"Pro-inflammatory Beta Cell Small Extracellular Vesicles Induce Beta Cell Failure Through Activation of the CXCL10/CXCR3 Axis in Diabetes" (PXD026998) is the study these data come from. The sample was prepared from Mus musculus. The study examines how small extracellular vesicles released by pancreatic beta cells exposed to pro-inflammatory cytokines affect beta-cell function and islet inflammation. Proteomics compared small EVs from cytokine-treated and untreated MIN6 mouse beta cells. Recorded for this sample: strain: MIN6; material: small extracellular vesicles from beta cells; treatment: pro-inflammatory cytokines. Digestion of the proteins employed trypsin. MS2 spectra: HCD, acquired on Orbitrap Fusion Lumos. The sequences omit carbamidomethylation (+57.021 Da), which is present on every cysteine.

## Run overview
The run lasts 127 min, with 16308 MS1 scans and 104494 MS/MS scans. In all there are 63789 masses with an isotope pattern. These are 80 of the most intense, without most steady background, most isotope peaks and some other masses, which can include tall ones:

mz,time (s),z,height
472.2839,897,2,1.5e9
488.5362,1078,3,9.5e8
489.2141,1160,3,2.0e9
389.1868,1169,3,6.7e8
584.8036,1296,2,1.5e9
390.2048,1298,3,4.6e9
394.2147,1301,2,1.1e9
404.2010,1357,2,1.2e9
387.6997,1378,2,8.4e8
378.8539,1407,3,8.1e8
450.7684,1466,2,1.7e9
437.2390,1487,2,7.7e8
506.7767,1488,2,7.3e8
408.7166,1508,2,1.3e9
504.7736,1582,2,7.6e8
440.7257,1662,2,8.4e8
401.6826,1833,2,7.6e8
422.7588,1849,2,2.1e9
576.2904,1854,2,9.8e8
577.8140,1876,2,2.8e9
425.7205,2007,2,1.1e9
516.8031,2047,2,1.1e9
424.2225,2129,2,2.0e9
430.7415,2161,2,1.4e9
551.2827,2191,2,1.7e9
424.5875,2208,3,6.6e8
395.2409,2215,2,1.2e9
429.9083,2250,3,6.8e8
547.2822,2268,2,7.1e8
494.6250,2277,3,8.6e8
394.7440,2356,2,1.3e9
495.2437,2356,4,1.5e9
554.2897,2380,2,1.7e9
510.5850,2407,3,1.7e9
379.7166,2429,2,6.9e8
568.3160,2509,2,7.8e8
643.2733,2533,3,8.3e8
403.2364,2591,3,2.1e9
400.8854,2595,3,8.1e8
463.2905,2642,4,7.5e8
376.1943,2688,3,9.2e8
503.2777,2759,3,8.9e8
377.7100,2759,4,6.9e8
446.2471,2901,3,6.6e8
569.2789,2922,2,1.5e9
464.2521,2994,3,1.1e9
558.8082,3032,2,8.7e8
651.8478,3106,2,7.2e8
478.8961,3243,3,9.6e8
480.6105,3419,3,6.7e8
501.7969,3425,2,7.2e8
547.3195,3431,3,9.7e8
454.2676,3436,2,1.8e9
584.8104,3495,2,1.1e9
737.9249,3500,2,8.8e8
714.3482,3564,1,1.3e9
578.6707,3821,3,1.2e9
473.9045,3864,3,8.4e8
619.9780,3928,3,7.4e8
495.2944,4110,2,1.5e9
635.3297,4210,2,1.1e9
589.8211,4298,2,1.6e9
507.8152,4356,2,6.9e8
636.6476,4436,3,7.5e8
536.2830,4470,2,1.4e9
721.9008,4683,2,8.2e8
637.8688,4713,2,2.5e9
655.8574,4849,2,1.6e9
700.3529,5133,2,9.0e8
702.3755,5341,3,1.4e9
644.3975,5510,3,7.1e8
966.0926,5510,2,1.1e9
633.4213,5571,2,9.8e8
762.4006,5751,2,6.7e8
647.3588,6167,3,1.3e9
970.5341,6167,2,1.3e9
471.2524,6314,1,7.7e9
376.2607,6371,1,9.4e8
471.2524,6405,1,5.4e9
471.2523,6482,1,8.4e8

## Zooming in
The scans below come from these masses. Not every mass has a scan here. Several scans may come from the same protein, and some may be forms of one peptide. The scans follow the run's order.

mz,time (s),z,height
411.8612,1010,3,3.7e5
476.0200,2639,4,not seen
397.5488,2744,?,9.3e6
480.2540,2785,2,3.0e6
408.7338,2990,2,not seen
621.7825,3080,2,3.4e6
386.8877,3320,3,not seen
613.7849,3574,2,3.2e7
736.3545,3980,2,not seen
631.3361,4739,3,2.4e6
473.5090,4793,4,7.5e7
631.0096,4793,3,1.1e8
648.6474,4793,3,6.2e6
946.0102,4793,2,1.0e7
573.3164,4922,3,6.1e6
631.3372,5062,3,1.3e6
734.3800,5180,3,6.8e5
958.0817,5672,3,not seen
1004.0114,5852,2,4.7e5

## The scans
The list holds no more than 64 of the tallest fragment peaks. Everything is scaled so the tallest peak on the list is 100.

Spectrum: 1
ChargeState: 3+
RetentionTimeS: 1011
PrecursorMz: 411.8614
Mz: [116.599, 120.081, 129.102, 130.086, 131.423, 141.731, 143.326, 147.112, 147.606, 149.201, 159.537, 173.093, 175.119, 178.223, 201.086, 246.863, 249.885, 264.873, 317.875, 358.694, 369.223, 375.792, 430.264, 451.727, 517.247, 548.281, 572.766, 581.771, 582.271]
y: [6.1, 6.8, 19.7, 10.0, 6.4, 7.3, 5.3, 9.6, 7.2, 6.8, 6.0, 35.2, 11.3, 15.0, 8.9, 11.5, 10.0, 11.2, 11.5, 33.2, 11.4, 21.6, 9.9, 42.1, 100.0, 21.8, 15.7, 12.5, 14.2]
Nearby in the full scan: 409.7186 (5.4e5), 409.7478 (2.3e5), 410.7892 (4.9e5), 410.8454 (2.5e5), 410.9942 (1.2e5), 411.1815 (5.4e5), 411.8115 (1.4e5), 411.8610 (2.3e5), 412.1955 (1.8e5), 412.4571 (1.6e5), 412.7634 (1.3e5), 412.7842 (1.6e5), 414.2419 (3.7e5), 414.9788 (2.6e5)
Annotated peaks: y1 +R 175.119, y6(2+) 358.694, y8(2+) +AD 451.727, y9(2+) +M 517.247, y10(2+) +E 581.771, b2 +AE 201.086, y10-H2O(2+) 572.766, a2 173.093, y10(2+) 13C 582.271
Match: AEMADSNRSPR
How sure: confident, 99%
Also possible: nothing close

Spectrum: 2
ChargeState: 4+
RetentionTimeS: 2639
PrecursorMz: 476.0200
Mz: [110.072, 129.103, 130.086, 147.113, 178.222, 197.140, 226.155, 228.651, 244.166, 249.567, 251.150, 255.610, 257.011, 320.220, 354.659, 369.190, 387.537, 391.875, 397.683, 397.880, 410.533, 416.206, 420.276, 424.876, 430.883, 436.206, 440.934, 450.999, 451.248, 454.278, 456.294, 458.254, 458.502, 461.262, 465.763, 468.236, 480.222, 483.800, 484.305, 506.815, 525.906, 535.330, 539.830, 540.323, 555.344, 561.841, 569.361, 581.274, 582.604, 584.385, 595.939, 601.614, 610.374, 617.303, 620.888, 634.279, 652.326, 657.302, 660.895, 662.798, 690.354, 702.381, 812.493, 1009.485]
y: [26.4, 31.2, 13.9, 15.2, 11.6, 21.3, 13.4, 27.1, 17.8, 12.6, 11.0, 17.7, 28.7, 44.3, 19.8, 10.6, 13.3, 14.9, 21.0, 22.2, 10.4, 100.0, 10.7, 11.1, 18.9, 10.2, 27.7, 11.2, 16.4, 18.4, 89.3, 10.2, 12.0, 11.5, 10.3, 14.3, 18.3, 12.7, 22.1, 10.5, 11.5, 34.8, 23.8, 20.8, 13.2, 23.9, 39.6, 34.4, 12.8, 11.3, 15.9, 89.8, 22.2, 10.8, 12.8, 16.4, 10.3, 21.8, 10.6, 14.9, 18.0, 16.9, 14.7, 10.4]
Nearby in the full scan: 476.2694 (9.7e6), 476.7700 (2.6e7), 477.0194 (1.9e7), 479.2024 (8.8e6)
Annotated peaks: y1 +K 147.113, y2 +P 244.166, y9(2+) 483.800, y12(2+) +PKE 660.895, y12(3+) 440.934, b5 581.274, b8(2+) +PKE 468.236, b12(2+) 652.326, y1-H2O 129.103, y1-NH3 130.086, y2-H2O 226.155, immonium H 110.072
Match: HQVSEPKEPEAAIKLPK
How sure: fairly confident, 90%
Also possible: nothing close

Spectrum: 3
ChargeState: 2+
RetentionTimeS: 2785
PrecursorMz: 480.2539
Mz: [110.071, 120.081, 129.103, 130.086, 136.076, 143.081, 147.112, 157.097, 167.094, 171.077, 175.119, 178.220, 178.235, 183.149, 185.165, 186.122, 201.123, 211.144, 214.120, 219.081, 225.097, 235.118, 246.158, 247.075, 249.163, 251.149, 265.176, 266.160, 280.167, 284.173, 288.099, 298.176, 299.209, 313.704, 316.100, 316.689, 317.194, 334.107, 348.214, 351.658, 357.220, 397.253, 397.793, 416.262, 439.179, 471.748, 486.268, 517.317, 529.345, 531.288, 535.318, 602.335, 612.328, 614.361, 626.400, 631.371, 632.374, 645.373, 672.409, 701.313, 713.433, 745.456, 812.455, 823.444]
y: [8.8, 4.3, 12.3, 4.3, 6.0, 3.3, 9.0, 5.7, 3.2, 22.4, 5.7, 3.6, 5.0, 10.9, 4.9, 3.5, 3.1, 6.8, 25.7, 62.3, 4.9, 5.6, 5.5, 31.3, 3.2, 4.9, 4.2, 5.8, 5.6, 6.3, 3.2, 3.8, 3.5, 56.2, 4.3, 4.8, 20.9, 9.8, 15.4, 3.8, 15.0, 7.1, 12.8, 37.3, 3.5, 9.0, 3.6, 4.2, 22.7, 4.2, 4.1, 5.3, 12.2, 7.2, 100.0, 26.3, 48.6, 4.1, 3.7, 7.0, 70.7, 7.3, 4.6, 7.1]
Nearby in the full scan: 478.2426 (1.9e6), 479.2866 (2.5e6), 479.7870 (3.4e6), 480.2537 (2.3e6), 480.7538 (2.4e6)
Annotated peaks: y1 +R 175.119, y2 +A 246.158, y3 +A 317.194, y4 +V 416.262, y5 +L 529.345, y5(2+) 265.176, y6 +P 626.400, y6(2+) 313.704, y7 +S 713.433, y7(2+) 357.220, b2 +DM 247.075, b3 +S 334.107, y7-H2O(2+) 348.214, b3-H2O 316.100, a2 219.081, int AA 143.081, int PL-CO 183.149, int PL 211.144, int SPL-H2O 280.167, int SPL 298.176
Match: DMSPLVAAR
How sure: confident, 99%
Also possible: nothing close

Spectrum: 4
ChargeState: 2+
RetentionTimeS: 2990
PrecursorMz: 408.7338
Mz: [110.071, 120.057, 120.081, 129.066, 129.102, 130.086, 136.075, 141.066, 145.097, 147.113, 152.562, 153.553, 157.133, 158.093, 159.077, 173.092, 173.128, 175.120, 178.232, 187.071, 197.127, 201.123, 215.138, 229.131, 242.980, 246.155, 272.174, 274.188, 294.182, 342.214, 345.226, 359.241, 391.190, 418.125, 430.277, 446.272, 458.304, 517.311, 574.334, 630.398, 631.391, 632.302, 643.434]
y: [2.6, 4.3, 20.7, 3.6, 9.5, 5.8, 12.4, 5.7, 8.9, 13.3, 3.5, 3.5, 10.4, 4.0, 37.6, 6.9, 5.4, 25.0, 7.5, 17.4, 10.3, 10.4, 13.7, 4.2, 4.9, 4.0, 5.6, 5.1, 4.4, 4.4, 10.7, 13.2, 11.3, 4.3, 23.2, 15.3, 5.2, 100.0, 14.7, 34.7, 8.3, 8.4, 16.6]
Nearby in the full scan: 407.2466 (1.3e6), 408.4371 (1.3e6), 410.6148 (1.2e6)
Annotated peaks: y1 +R 175.120, y2 +A 246.155, y3 +L 359.241, y4 +A 430.277, y5 +S 517.311, y6 +L 630.398, b2 +DA 187.071, y1-NH3 158.093, y2-NH3 229.131, y3-NH3 342.214, a2 159.077, int LS-CO 173.128, int LS 201.123
Match: DALSALAR
How sure: confident, 99%
Also possible: nothing close

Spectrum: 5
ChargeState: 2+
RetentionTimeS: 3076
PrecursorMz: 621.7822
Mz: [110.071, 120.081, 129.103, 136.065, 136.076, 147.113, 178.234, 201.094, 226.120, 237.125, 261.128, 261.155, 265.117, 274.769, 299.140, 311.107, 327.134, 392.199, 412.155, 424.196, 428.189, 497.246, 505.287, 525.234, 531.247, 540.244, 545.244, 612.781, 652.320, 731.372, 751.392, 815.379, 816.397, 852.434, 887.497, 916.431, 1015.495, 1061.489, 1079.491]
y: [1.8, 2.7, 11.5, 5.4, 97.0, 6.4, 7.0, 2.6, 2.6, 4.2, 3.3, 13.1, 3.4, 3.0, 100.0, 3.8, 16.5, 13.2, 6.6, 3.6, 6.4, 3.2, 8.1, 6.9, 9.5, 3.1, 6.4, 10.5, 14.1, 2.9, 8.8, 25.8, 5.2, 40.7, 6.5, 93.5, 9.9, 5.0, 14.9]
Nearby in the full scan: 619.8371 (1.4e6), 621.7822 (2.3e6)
Annotated peaks: y1 +K 147.113, y2 +N 261.155, y3 +M 392.199, y4 +I 505.287, y5 +M[Oxidation] 652.320, y6 +Y 815.379, y7 +T 916.431, y8 +Y 1079.491, y8(2+) 540.244, b2 +YY 327.134, b3 +T 428.189, y1-H2O 129.103, y7-CH4SO 852.434, y8-CH4SO 1015.495, y8-H2O 1061.489, y8-H2O(2+) 531.247, a2 299.140, p-H2O(2+) 612.781, int YT-CO 237.125, int M[Oxidation]I 261.128, int YT 265.117, int YM[Oxidation] 311.107, int TYM[Oxidation] 412.155, immonium Y 136.076
Match: YYTYM[Oxidation]IMNK
How sure: confident, 99%
Also possible: nothing close

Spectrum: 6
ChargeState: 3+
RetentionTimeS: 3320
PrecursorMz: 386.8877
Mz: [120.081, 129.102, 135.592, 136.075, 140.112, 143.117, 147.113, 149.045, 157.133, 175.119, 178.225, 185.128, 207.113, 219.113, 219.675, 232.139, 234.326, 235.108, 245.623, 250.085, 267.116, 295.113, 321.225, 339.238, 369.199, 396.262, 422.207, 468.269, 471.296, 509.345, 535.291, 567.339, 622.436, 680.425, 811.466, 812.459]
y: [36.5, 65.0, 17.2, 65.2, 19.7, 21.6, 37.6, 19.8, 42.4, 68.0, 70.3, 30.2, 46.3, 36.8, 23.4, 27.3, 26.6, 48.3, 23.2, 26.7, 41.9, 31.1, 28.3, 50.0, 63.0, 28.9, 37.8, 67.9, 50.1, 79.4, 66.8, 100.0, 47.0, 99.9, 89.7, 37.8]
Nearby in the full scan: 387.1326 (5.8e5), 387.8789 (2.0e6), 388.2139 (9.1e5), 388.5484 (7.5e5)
Annotated peaks: y1 +R 175.119, y2 +G 232.139, y3 +H 369.199, y4 +V 468.269, y5 +V 567.339, y6 +L 680.425, y7 +M 811.466, b2 +IA 185.128, a2 157.133, immonium Y 136.075
Match: IAYMLVVHGR
How sure: confident, 99%
Also possible: nothing close

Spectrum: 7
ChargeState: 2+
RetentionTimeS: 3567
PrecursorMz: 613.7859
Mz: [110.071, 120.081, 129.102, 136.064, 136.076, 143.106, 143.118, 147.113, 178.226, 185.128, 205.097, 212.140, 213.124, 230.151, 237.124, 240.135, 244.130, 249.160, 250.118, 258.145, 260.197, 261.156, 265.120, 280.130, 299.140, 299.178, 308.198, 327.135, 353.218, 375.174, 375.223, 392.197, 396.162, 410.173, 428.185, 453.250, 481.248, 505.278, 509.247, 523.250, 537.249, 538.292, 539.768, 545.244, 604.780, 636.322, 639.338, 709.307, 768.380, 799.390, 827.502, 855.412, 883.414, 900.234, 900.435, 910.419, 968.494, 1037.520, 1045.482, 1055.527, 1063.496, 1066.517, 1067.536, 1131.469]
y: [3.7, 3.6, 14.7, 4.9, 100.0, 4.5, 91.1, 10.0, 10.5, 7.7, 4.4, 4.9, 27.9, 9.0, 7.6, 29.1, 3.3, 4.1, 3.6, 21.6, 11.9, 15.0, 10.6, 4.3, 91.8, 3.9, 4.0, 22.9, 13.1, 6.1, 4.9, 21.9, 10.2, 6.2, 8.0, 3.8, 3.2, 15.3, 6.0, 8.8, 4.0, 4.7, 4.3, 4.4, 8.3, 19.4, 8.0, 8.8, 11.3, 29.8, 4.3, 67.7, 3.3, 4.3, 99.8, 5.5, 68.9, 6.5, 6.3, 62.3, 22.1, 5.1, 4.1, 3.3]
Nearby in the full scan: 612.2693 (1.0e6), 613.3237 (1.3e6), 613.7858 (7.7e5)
Compared with scan 5, this peptide measures about 15.99 Da lighter. The peaks in common include scan 5's b2, b3, y1, y2, y3 and y4. Moved by the same mass: that scan's y5 to 636.322, y6 to 799.390, y7 to 900.435, y8 to 1063.496.
Annotated peaks: y1 +K 147.113, y2 +N 261.156, y3 +M 392.197, y4 +I 505.278, y5 +M 636.322, y6 +Y 799.390, y7 +T 900.435, y8 +Y 1063.496, b2 +YY 327.135, b3 +T 428.185, y1-H2O 129.102, y2-NH3 244.130, y3-NH3 375.174, y7-NH3 883.414, y8-H2O 1045.482, y8-H2O(2+) 523.250, b3-H2O 410.173, a2 299.140, p-H2O(2+) 604.780, int YT-CO 237.124, int YT 265.120, int TYM 396.162, int TYMI 509.247, immonium Y 136.076
Match: YYTYMIMNK
How sure: confident, 99%
Also possible: nothing close

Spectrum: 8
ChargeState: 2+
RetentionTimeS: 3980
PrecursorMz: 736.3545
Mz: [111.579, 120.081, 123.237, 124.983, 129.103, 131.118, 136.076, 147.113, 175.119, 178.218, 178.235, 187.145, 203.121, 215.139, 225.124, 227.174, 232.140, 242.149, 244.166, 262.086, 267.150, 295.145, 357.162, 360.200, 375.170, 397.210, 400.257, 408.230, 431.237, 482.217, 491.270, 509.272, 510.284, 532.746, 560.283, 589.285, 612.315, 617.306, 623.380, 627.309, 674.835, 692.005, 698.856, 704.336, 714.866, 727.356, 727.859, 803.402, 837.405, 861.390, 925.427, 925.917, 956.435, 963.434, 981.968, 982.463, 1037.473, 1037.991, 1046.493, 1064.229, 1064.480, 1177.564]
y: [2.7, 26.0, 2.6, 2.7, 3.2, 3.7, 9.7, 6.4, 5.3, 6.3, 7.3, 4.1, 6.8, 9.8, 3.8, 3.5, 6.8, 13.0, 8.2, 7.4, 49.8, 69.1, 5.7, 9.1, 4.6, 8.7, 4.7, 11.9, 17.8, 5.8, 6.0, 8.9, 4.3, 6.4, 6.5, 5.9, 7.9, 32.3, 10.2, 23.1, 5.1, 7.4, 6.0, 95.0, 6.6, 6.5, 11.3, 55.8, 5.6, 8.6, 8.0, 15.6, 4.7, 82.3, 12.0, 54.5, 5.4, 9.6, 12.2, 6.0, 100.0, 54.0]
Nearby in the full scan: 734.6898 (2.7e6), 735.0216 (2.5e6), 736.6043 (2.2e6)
Annotated peaks: y1 +R 175.119, y2 +G 232.140, y4 +GA 360.200, y5 +A 431.237, y6 +E 560.283, y7 +G 617.306, y8 +S 704.336, y9 +V 803.402, y10 +C 963.434, y10(2+) 482.217, y11 +T 1064.480, y11(2+) 532.746, y12 +L 1177.564, y12(2+) 589.285, b2 +FF 295.145, b3 +L 408.230, b4 +T 509.272, b4-H2O 491.270, b7-H2O 837.405, a2 267.150, p-H2O(2+) 727.356, int LT-CO 187.145, int LT 215.139, int TC 262.086, int LTC-H2O 357.162, int LTC 375.170, immonium F 120.081, p-H2O(2+) 13C 727.859
Match: FFLTCVSGEAGAGR
How sure: confident, 99%
Also possible: nothing close

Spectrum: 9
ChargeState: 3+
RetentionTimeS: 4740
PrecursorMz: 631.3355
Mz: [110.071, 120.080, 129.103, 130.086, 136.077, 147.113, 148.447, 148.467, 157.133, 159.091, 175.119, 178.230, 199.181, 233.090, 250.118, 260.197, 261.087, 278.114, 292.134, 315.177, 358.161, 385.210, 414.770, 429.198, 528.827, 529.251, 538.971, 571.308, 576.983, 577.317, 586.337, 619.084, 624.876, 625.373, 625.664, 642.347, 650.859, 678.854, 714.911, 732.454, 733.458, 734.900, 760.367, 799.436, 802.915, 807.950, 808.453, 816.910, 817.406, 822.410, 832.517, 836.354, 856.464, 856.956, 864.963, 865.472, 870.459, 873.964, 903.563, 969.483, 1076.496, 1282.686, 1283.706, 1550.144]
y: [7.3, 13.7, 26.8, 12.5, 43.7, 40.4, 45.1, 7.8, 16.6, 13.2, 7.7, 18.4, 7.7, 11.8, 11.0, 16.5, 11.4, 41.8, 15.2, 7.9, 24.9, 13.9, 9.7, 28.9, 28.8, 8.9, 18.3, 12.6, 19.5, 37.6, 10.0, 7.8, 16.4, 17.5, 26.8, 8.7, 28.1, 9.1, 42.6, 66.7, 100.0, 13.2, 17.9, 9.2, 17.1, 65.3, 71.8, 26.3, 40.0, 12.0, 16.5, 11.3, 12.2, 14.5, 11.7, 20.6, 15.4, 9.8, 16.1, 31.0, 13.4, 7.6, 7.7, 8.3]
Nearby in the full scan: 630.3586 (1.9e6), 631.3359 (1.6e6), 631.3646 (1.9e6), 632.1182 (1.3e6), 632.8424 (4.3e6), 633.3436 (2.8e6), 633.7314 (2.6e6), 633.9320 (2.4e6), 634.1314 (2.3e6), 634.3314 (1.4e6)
Annotated peaks: y1 +K 147.113, y2 +L 260.197, y7(2+) 414.770, y9(2+) +LD 528.827, y10(2+) +N[Deamidated] 586.337, y11(2+) +E 650.859, y12(2+) +K 714.911, y13(2+) +W 807.950, y13(3+) 538.971, y14(2+) +N 864.963, y14(3+) 576.983, b2 +YN 278.114, b6 836.354, b12(2+) 760.367, b13(2+) +L 816.910, y1-H2O 129.103, y1-NH3 130.086, y11-H2O 1282.686, y11-NH3 1283.706, y11-NH3(2+) 642.347, y13-NH3(2+) 799.436, y14-NH3(2+) 856.464, b2-NH3 261.087, a2 250.118, p-NH3(3+) 625.664, int EN[Deamidated]L 358.161, immonium Y 136.077, immonium W 159.091, y14(3+) 13C 577.317, y13(2+) 13C 808.453, b13(2+) 13C 817.406, y14(2+) 13C 865.472
Match: YNWKEN[Deamidated]LDRDIALLK
How sure: confident, 99%
Also possible: nothing close

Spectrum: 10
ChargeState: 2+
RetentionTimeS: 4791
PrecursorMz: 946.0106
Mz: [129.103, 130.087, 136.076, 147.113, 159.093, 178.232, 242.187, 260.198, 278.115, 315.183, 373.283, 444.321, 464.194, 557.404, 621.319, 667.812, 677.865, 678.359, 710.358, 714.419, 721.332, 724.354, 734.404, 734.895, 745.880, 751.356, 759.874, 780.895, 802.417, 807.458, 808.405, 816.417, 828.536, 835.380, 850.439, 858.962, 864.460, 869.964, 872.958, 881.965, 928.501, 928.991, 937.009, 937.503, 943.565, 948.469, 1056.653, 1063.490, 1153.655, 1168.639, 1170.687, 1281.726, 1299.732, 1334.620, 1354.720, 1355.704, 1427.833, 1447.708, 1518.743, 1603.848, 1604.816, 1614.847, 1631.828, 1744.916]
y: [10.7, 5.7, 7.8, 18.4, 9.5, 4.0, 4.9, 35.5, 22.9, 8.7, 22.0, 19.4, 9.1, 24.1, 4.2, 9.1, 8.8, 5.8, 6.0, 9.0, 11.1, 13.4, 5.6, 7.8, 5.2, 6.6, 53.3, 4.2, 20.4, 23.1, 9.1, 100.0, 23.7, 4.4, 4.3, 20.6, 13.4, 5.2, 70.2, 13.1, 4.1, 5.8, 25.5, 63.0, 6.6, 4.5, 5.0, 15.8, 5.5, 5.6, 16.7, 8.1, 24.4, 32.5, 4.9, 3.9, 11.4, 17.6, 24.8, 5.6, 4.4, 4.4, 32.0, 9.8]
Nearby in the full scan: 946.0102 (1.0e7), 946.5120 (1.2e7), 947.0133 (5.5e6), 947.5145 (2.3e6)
Compared with scan 9, the neutral mass is about 0.98 Da lighter. Shared peaks include that scan's b2, y1 and y2. Shifted by that mass, divided by the ion's charge: scan 9's b6 to 835.380, b12(2+) to 759.874, b13(2+) to 816.417, y12(2+) to 714.419, y13(2+) to 807.458.
Annotated peaks: y1 +K 147.113, y2 +L 260.198, y3 +L 373.283, y4 +A 444.321, y5 +I 557.404, y7 +RD 828.536, y8 +D 943.565, y9 +L 1056.653, y10 +N 1170.687, y11 +E 1299.732, y12 +K 1427.833, y12(2+) 714.419, y13(2+) +W 807.458, b2 +YN 278.115, b3 +W 464.194, b5 +KE 721.332, b6 +N 835.380, b7 +L 948.469, b8 +D 1063.490, b10 +RD 1334.620, b10(2+) 667.812, b11 +I 1447.708, b11(2+) 724.354, b12 +A 1518.743, b12(2+) 759.874, b13 +L 1631.828, b13(2+) 816.417, b14 +L 1744.916, b14(2+) 872.958, y1-H2O 129.103, y1-NH3 130.087, y2-H2O 242.187, y10-NH3 1153.655, y11-H2O 1281.726, b12-NH3(2+) 751.356, p-H2O(2+) 937.009, p-NH3(2+) 937.503, int WK 315.183, immonium Y 136.076, immonium W 159.093
Match: YNWKENLDRDIALLK
How sure: confident, 99%
Also possible: nothing close

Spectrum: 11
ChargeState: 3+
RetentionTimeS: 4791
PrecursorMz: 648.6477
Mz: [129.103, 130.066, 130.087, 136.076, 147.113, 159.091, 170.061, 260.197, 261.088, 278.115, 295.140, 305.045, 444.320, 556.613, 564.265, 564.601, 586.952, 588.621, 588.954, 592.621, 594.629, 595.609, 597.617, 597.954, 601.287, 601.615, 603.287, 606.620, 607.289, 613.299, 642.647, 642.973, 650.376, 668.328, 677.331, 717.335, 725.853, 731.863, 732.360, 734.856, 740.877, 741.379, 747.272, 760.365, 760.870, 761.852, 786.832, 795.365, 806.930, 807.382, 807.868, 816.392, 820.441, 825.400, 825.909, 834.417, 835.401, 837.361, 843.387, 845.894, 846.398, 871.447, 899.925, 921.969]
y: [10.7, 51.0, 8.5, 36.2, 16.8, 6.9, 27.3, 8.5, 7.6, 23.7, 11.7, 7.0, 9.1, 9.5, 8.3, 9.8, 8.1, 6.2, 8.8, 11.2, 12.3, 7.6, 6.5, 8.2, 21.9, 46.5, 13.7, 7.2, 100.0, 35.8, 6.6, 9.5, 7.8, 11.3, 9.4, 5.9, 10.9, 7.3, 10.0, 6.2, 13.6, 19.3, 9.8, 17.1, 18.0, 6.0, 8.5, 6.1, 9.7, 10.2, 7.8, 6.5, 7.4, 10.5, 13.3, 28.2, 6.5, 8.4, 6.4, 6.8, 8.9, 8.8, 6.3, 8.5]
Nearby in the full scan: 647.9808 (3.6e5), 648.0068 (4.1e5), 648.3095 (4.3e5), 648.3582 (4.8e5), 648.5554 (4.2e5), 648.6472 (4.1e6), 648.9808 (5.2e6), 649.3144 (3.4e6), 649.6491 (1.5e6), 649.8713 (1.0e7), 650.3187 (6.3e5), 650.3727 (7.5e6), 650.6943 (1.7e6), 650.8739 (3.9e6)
Annotated peaks: y1 +K 147.113, y2 +L 260.197, y4 +AL 444.320, y12(2+) 740.877, b2 +YN 278.115, y1-H2O 129.103, y1-NH3 130.087, y12-H2O(2+) 731.863, y12-NH3(2+) 732.360, y13-NH3(2+) 825.400, b2-NH3 261.088, p-H2O(3+) 642.647, p-NH3(3+) 642.973, immonium Y 136.076, immonium W 159.091, y12(2+) 13C 741.379, y13-NH3(2+) 13C 825.909
Match: YNWKENLDRDIALLK with an iron(III) ion in place of three protons (+52.911 Da) (unlocalised)
How sure: tentative, 40%
Also possible: none of these [tentative, 60%]

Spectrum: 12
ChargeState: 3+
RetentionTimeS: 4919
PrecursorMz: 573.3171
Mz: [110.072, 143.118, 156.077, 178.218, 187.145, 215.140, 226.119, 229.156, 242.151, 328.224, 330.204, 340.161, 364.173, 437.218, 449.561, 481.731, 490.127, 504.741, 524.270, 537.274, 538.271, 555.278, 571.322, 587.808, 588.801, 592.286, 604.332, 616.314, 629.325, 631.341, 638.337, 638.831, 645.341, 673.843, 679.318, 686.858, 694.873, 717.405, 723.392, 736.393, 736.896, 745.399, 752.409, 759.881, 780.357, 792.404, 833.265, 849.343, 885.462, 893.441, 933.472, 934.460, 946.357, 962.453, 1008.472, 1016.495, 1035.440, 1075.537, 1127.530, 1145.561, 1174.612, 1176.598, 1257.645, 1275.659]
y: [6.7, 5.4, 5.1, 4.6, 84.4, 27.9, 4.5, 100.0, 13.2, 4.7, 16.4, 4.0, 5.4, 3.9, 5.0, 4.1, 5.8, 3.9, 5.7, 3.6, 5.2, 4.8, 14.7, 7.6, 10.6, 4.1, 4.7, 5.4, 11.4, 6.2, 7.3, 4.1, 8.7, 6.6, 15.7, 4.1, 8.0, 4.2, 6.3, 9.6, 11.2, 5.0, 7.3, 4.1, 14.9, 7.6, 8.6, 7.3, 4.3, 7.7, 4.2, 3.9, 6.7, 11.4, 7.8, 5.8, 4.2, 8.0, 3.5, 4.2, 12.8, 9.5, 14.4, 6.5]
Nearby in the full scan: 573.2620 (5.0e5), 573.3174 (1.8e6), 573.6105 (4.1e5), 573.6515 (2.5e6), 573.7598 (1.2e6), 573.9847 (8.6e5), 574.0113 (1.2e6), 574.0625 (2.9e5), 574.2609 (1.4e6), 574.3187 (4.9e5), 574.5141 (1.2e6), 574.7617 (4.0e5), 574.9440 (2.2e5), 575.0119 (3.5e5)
Annotated peaks: y2 +PL 229.156, y3 +V 328.224, y12 1176.598, y14(2+) +RL 723.392, b13(2+) 645.341, b15(2+) +TV 745.399, b14-H2O(2+) 686.858, b15-H2O(2+) 736.393, b15-H2O(2+) 13C 736.896
Match: SKGRLVNVSSM[Oxidation]GGTVPL
How sure: doubtful, 30%
Also possible: none of these [leaning, 70%]

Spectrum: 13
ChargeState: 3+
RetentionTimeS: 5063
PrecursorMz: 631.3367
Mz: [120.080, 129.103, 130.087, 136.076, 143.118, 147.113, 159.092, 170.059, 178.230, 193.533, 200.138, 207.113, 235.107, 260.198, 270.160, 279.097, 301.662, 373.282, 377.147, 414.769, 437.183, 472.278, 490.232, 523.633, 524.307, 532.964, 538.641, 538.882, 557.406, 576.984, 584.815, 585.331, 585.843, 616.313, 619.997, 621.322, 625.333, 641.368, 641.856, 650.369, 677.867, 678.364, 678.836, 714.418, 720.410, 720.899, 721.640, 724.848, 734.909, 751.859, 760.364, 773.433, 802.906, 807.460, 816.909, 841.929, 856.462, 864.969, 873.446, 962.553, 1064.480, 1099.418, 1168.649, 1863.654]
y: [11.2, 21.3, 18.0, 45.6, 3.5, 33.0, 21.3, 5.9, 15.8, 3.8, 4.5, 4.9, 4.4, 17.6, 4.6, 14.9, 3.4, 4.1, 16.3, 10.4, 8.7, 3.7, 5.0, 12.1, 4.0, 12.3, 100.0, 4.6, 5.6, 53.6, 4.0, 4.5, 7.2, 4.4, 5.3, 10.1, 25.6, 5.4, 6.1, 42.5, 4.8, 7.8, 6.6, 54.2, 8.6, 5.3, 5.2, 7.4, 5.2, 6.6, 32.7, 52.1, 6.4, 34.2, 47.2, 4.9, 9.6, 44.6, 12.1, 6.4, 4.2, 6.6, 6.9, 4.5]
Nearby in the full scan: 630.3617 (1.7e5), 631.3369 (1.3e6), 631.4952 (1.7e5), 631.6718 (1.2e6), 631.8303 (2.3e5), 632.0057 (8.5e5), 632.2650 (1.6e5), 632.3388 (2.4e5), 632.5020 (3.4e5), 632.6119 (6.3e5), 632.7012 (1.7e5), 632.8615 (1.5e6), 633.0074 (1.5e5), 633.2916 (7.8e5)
Same precursor as scan 9, but 5 min later. A modification may sit on another residue here, which would move the fragments between the two sites. The peaks in common include scan 9's b12(2+), b13(2+), y1, y2, y7(2+), y14(2+) and y14(3+).
Annotated peaks: y1 +K 147.113, y2 +L 260.198, y3 +L 373.282, y5 +IA 557.406, y7(2+) +RD 414.769, y8(2+) +D 472.278, y10(2+) +NL 585.843, y11(2+) +E 650.369, y12(2+) +K 714.418, y13(2+) +W 807.460, y13(3+) 538.641, y14(2+) +N[Deamidated] 864.969, y14(3+) 576.984, b2 +YN[Deamidated] 279.097, b8 1064.480, b11(2+) +RDI 724.848, b12(2+) +A 760.364, b13(2+) +L 816.909, b14(2+) +L 873.446, y1-H2O 129.103, y1-NH3 130.087, y11-H2O(2+) 641.368, y11-NH3(2+) 641.856, y14-NH3(2+) 856.462, b12-NH3(2+) 751.859, a3 437.183, p-H2O(3+) 625.333, immonium Y 136.076, immonium W 159.092
Match: YN[Deamidated]WKENLDRDIALLK
How sure: confident, 99%
Also possible: nothing close

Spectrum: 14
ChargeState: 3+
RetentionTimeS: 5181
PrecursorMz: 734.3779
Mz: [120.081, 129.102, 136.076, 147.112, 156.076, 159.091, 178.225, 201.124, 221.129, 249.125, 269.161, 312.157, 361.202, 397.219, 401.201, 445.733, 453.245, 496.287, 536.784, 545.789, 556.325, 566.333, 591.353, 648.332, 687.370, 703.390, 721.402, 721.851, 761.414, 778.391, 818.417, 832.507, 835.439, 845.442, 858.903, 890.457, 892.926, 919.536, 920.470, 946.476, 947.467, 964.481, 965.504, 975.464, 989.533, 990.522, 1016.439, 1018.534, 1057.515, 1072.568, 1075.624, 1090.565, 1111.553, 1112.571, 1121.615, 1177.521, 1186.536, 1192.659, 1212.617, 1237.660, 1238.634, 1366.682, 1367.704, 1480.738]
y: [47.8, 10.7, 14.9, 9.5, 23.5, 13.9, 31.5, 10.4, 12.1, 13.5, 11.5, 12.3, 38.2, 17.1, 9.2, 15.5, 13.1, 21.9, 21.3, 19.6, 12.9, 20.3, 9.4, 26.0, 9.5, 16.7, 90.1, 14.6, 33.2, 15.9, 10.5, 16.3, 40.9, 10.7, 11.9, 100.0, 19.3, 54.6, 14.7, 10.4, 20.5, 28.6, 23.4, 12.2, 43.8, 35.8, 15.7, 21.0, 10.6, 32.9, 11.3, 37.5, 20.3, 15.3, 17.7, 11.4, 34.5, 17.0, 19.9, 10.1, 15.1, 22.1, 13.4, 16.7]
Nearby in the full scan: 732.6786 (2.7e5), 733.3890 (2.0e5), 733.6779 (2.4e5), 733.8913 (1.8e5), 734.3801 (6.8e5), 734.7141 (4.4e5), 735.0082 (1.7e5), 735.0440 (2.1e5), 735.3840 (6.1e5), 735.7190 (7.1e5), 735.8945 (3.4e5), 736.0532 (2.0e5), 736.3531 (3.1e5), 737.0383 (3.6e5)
Annotated peaks: y1 +H 156.076, y2 +I 269.161, y3 +Q 397.219, y4 +V 496.287, y6 +PQ 721.402, y6(2+) 361.202, y7 +N 835.439, y8 +E 964.481, y9 +F 1111.553, y10 +T 1212.617, b5 648.332, b6 +I 761.414, b7 +E 890.457, b7(2+) 445.733, b8 +V 989.533, b9 +T 1090.565, b9(2+) 545.789, b10 +F 1237.660, b11 +E 1366.682, b12 +N 1480.738, y7-NH3 818.417, y8-H2O 946.476, y8-NH3 947.467, b9-H2O 1072.568, b9-H2O(2+) 536.784, int VT 201.124, int TF-CO 221.129, int TF 249.125, int PQVQ 453.245, int PQVQI 566.333, immonium F 120.081, immonium W 159.091
Match: ARFSWIEVTFENPQVQIH
How sure: confident, 99%
Also possible: nothing close

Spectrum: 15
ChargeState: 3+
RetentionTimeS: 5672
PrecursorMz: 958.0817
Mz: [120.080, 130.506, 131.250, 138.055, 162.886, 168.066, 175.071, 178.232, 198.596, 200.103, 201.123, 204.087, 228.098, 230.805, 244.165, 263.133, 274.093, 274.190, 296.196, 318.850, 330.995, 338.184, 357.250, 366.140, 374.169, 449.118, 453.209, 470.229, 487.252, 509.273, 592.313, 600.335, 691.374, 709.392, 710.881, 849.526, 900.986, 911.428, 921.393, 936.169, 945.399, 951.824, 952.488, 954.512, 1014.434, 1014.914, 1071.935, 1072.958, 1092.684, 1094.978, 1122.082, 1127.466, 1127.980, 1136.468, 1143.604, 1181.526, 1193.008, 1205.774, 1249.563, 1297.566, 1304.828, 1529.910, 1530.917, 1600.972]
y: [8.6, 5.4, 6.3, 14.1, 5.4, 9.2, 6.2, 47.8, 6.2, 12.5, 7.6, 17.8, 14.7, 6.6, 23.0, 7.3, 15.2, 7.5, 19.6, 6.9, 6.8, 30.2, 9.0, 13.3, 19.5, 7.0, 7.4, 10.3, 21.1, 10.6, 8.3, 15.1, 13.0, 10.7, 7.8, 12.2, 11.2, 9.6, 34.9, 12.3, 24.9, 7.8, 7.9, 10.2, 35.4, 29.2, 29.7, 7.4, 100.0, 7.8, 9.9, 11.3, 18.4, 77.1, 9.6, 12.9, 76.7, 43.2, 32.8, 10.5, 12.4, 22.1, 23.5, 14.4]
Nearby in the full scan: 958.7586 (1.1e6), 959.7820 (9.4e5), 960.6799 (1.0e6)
Annotated peaks: -
Match: unidentified

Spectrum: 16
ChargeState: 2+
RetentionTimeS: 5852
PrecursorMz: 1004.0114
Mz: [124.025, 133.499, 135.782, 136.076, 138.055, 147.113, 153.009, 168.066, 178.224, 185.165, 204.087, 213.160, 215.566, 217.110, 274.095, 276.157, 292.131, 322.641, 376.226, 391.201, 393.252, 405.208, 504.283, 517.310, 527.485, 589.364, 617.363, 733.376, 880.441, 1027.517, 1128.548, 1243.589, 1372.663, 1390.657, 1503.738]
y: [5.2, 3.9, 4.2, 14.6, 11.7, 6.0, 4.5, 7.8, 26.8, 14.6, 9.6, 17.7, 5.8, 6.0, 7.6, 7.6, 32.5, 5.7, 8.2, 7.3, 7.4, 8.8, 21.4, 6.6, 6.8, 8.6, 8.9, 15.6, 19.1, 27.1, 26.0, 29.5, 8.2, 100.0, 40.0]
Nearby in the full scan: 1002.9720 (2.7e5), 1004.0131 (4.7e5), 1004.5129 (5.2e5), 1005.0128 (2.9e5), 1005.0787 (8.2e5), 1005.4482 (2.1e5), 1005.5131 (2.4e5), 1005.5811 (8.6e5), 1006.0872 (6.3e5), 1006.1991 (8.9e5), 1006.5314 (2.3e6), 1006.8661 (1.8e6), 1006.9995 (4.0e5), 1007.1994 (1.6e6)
Annotated peaks: y1 +K 147.113, y2 +E 276.157, y6 733.376, y7 +F 880.441, y8 +F 1027.517, y9 +T 1128.548, y10 +D 1243.589, y11 +F 1390.657, y12 +I 1503.738, b2 +LV 213.160, b3 +Y 376.226, b4 +Q 504.283, b5 +I 617.363, y11-H2O 1372.663, a2 185.165, int YQ 292.131, int VYQ 391.201, immonium Y 136.076
Match: LVYQIFDTFFSEQIEK
How sure: confident, 99%
Also possible: nothing close

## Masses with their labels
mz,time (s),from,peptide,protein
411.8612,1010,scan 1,AEMADSNRSPR,Dnmt1
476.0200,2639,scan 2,HQVSEPKEPEAAIKLPK,Dnmt1
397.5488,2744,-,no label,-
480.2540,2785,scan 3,DMSPLVAAR,Dnmt1
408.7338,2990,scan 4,DALSALAR,Xylt2
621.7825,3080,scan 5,YYTYM[Oxidation]IMNK,-
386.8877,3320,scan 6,IAYMLVVHGR,Xylt2
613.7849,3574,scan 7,YYTYMIMNK,-
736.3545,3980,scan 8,FFLTCVSGEAGAGR,-
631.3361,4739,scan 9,YNWKEN[Deamidated]LDRDIALLK,-
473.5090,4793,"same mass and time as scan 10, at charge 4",YNWKENLDRDIALLK,-
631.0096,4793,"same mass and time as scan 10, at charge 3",YNWKENLDRDIALLK,-
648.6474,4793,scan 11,YNWKENLDRDIALLK with an iron(III) ion in place of three protons (+52.911 Da); the site is not settled (only a guess),-
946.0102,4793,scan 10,YNWKENLDRDIALLK,-
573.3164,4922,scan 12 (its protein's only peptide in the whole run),SKGRLVNVSSM[Oxidation]GGTVPL (only a guess),"Hsd17b2, if the peptide is right (rests on one peptide)"
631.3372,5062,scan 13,YN[Deamidated]WKENLDRDIALLK,-
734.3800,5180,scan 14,ARFSWIEVTFENPQVQIH,-
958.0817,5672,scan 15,no label,-
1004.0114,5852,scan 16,LVYQIFDTFFSEQIEK,Dnmt1

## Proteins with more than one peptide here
- Scans 1, 2, 3 and 16: 4 peptides of DNA (cytosine-5)-methyltransferase 1 (Dnmt1, P13864). These scans cover residues 117-127, 626-641, 1125-1141 and 1419-1427 of its 1620 residues.
- Scans 4 and 6: 2 peptides of Xylosyltransferase 2 (Xylt2, Q9EPL0). These scans cover residues 168-175 and 234-243 of its 865 residues.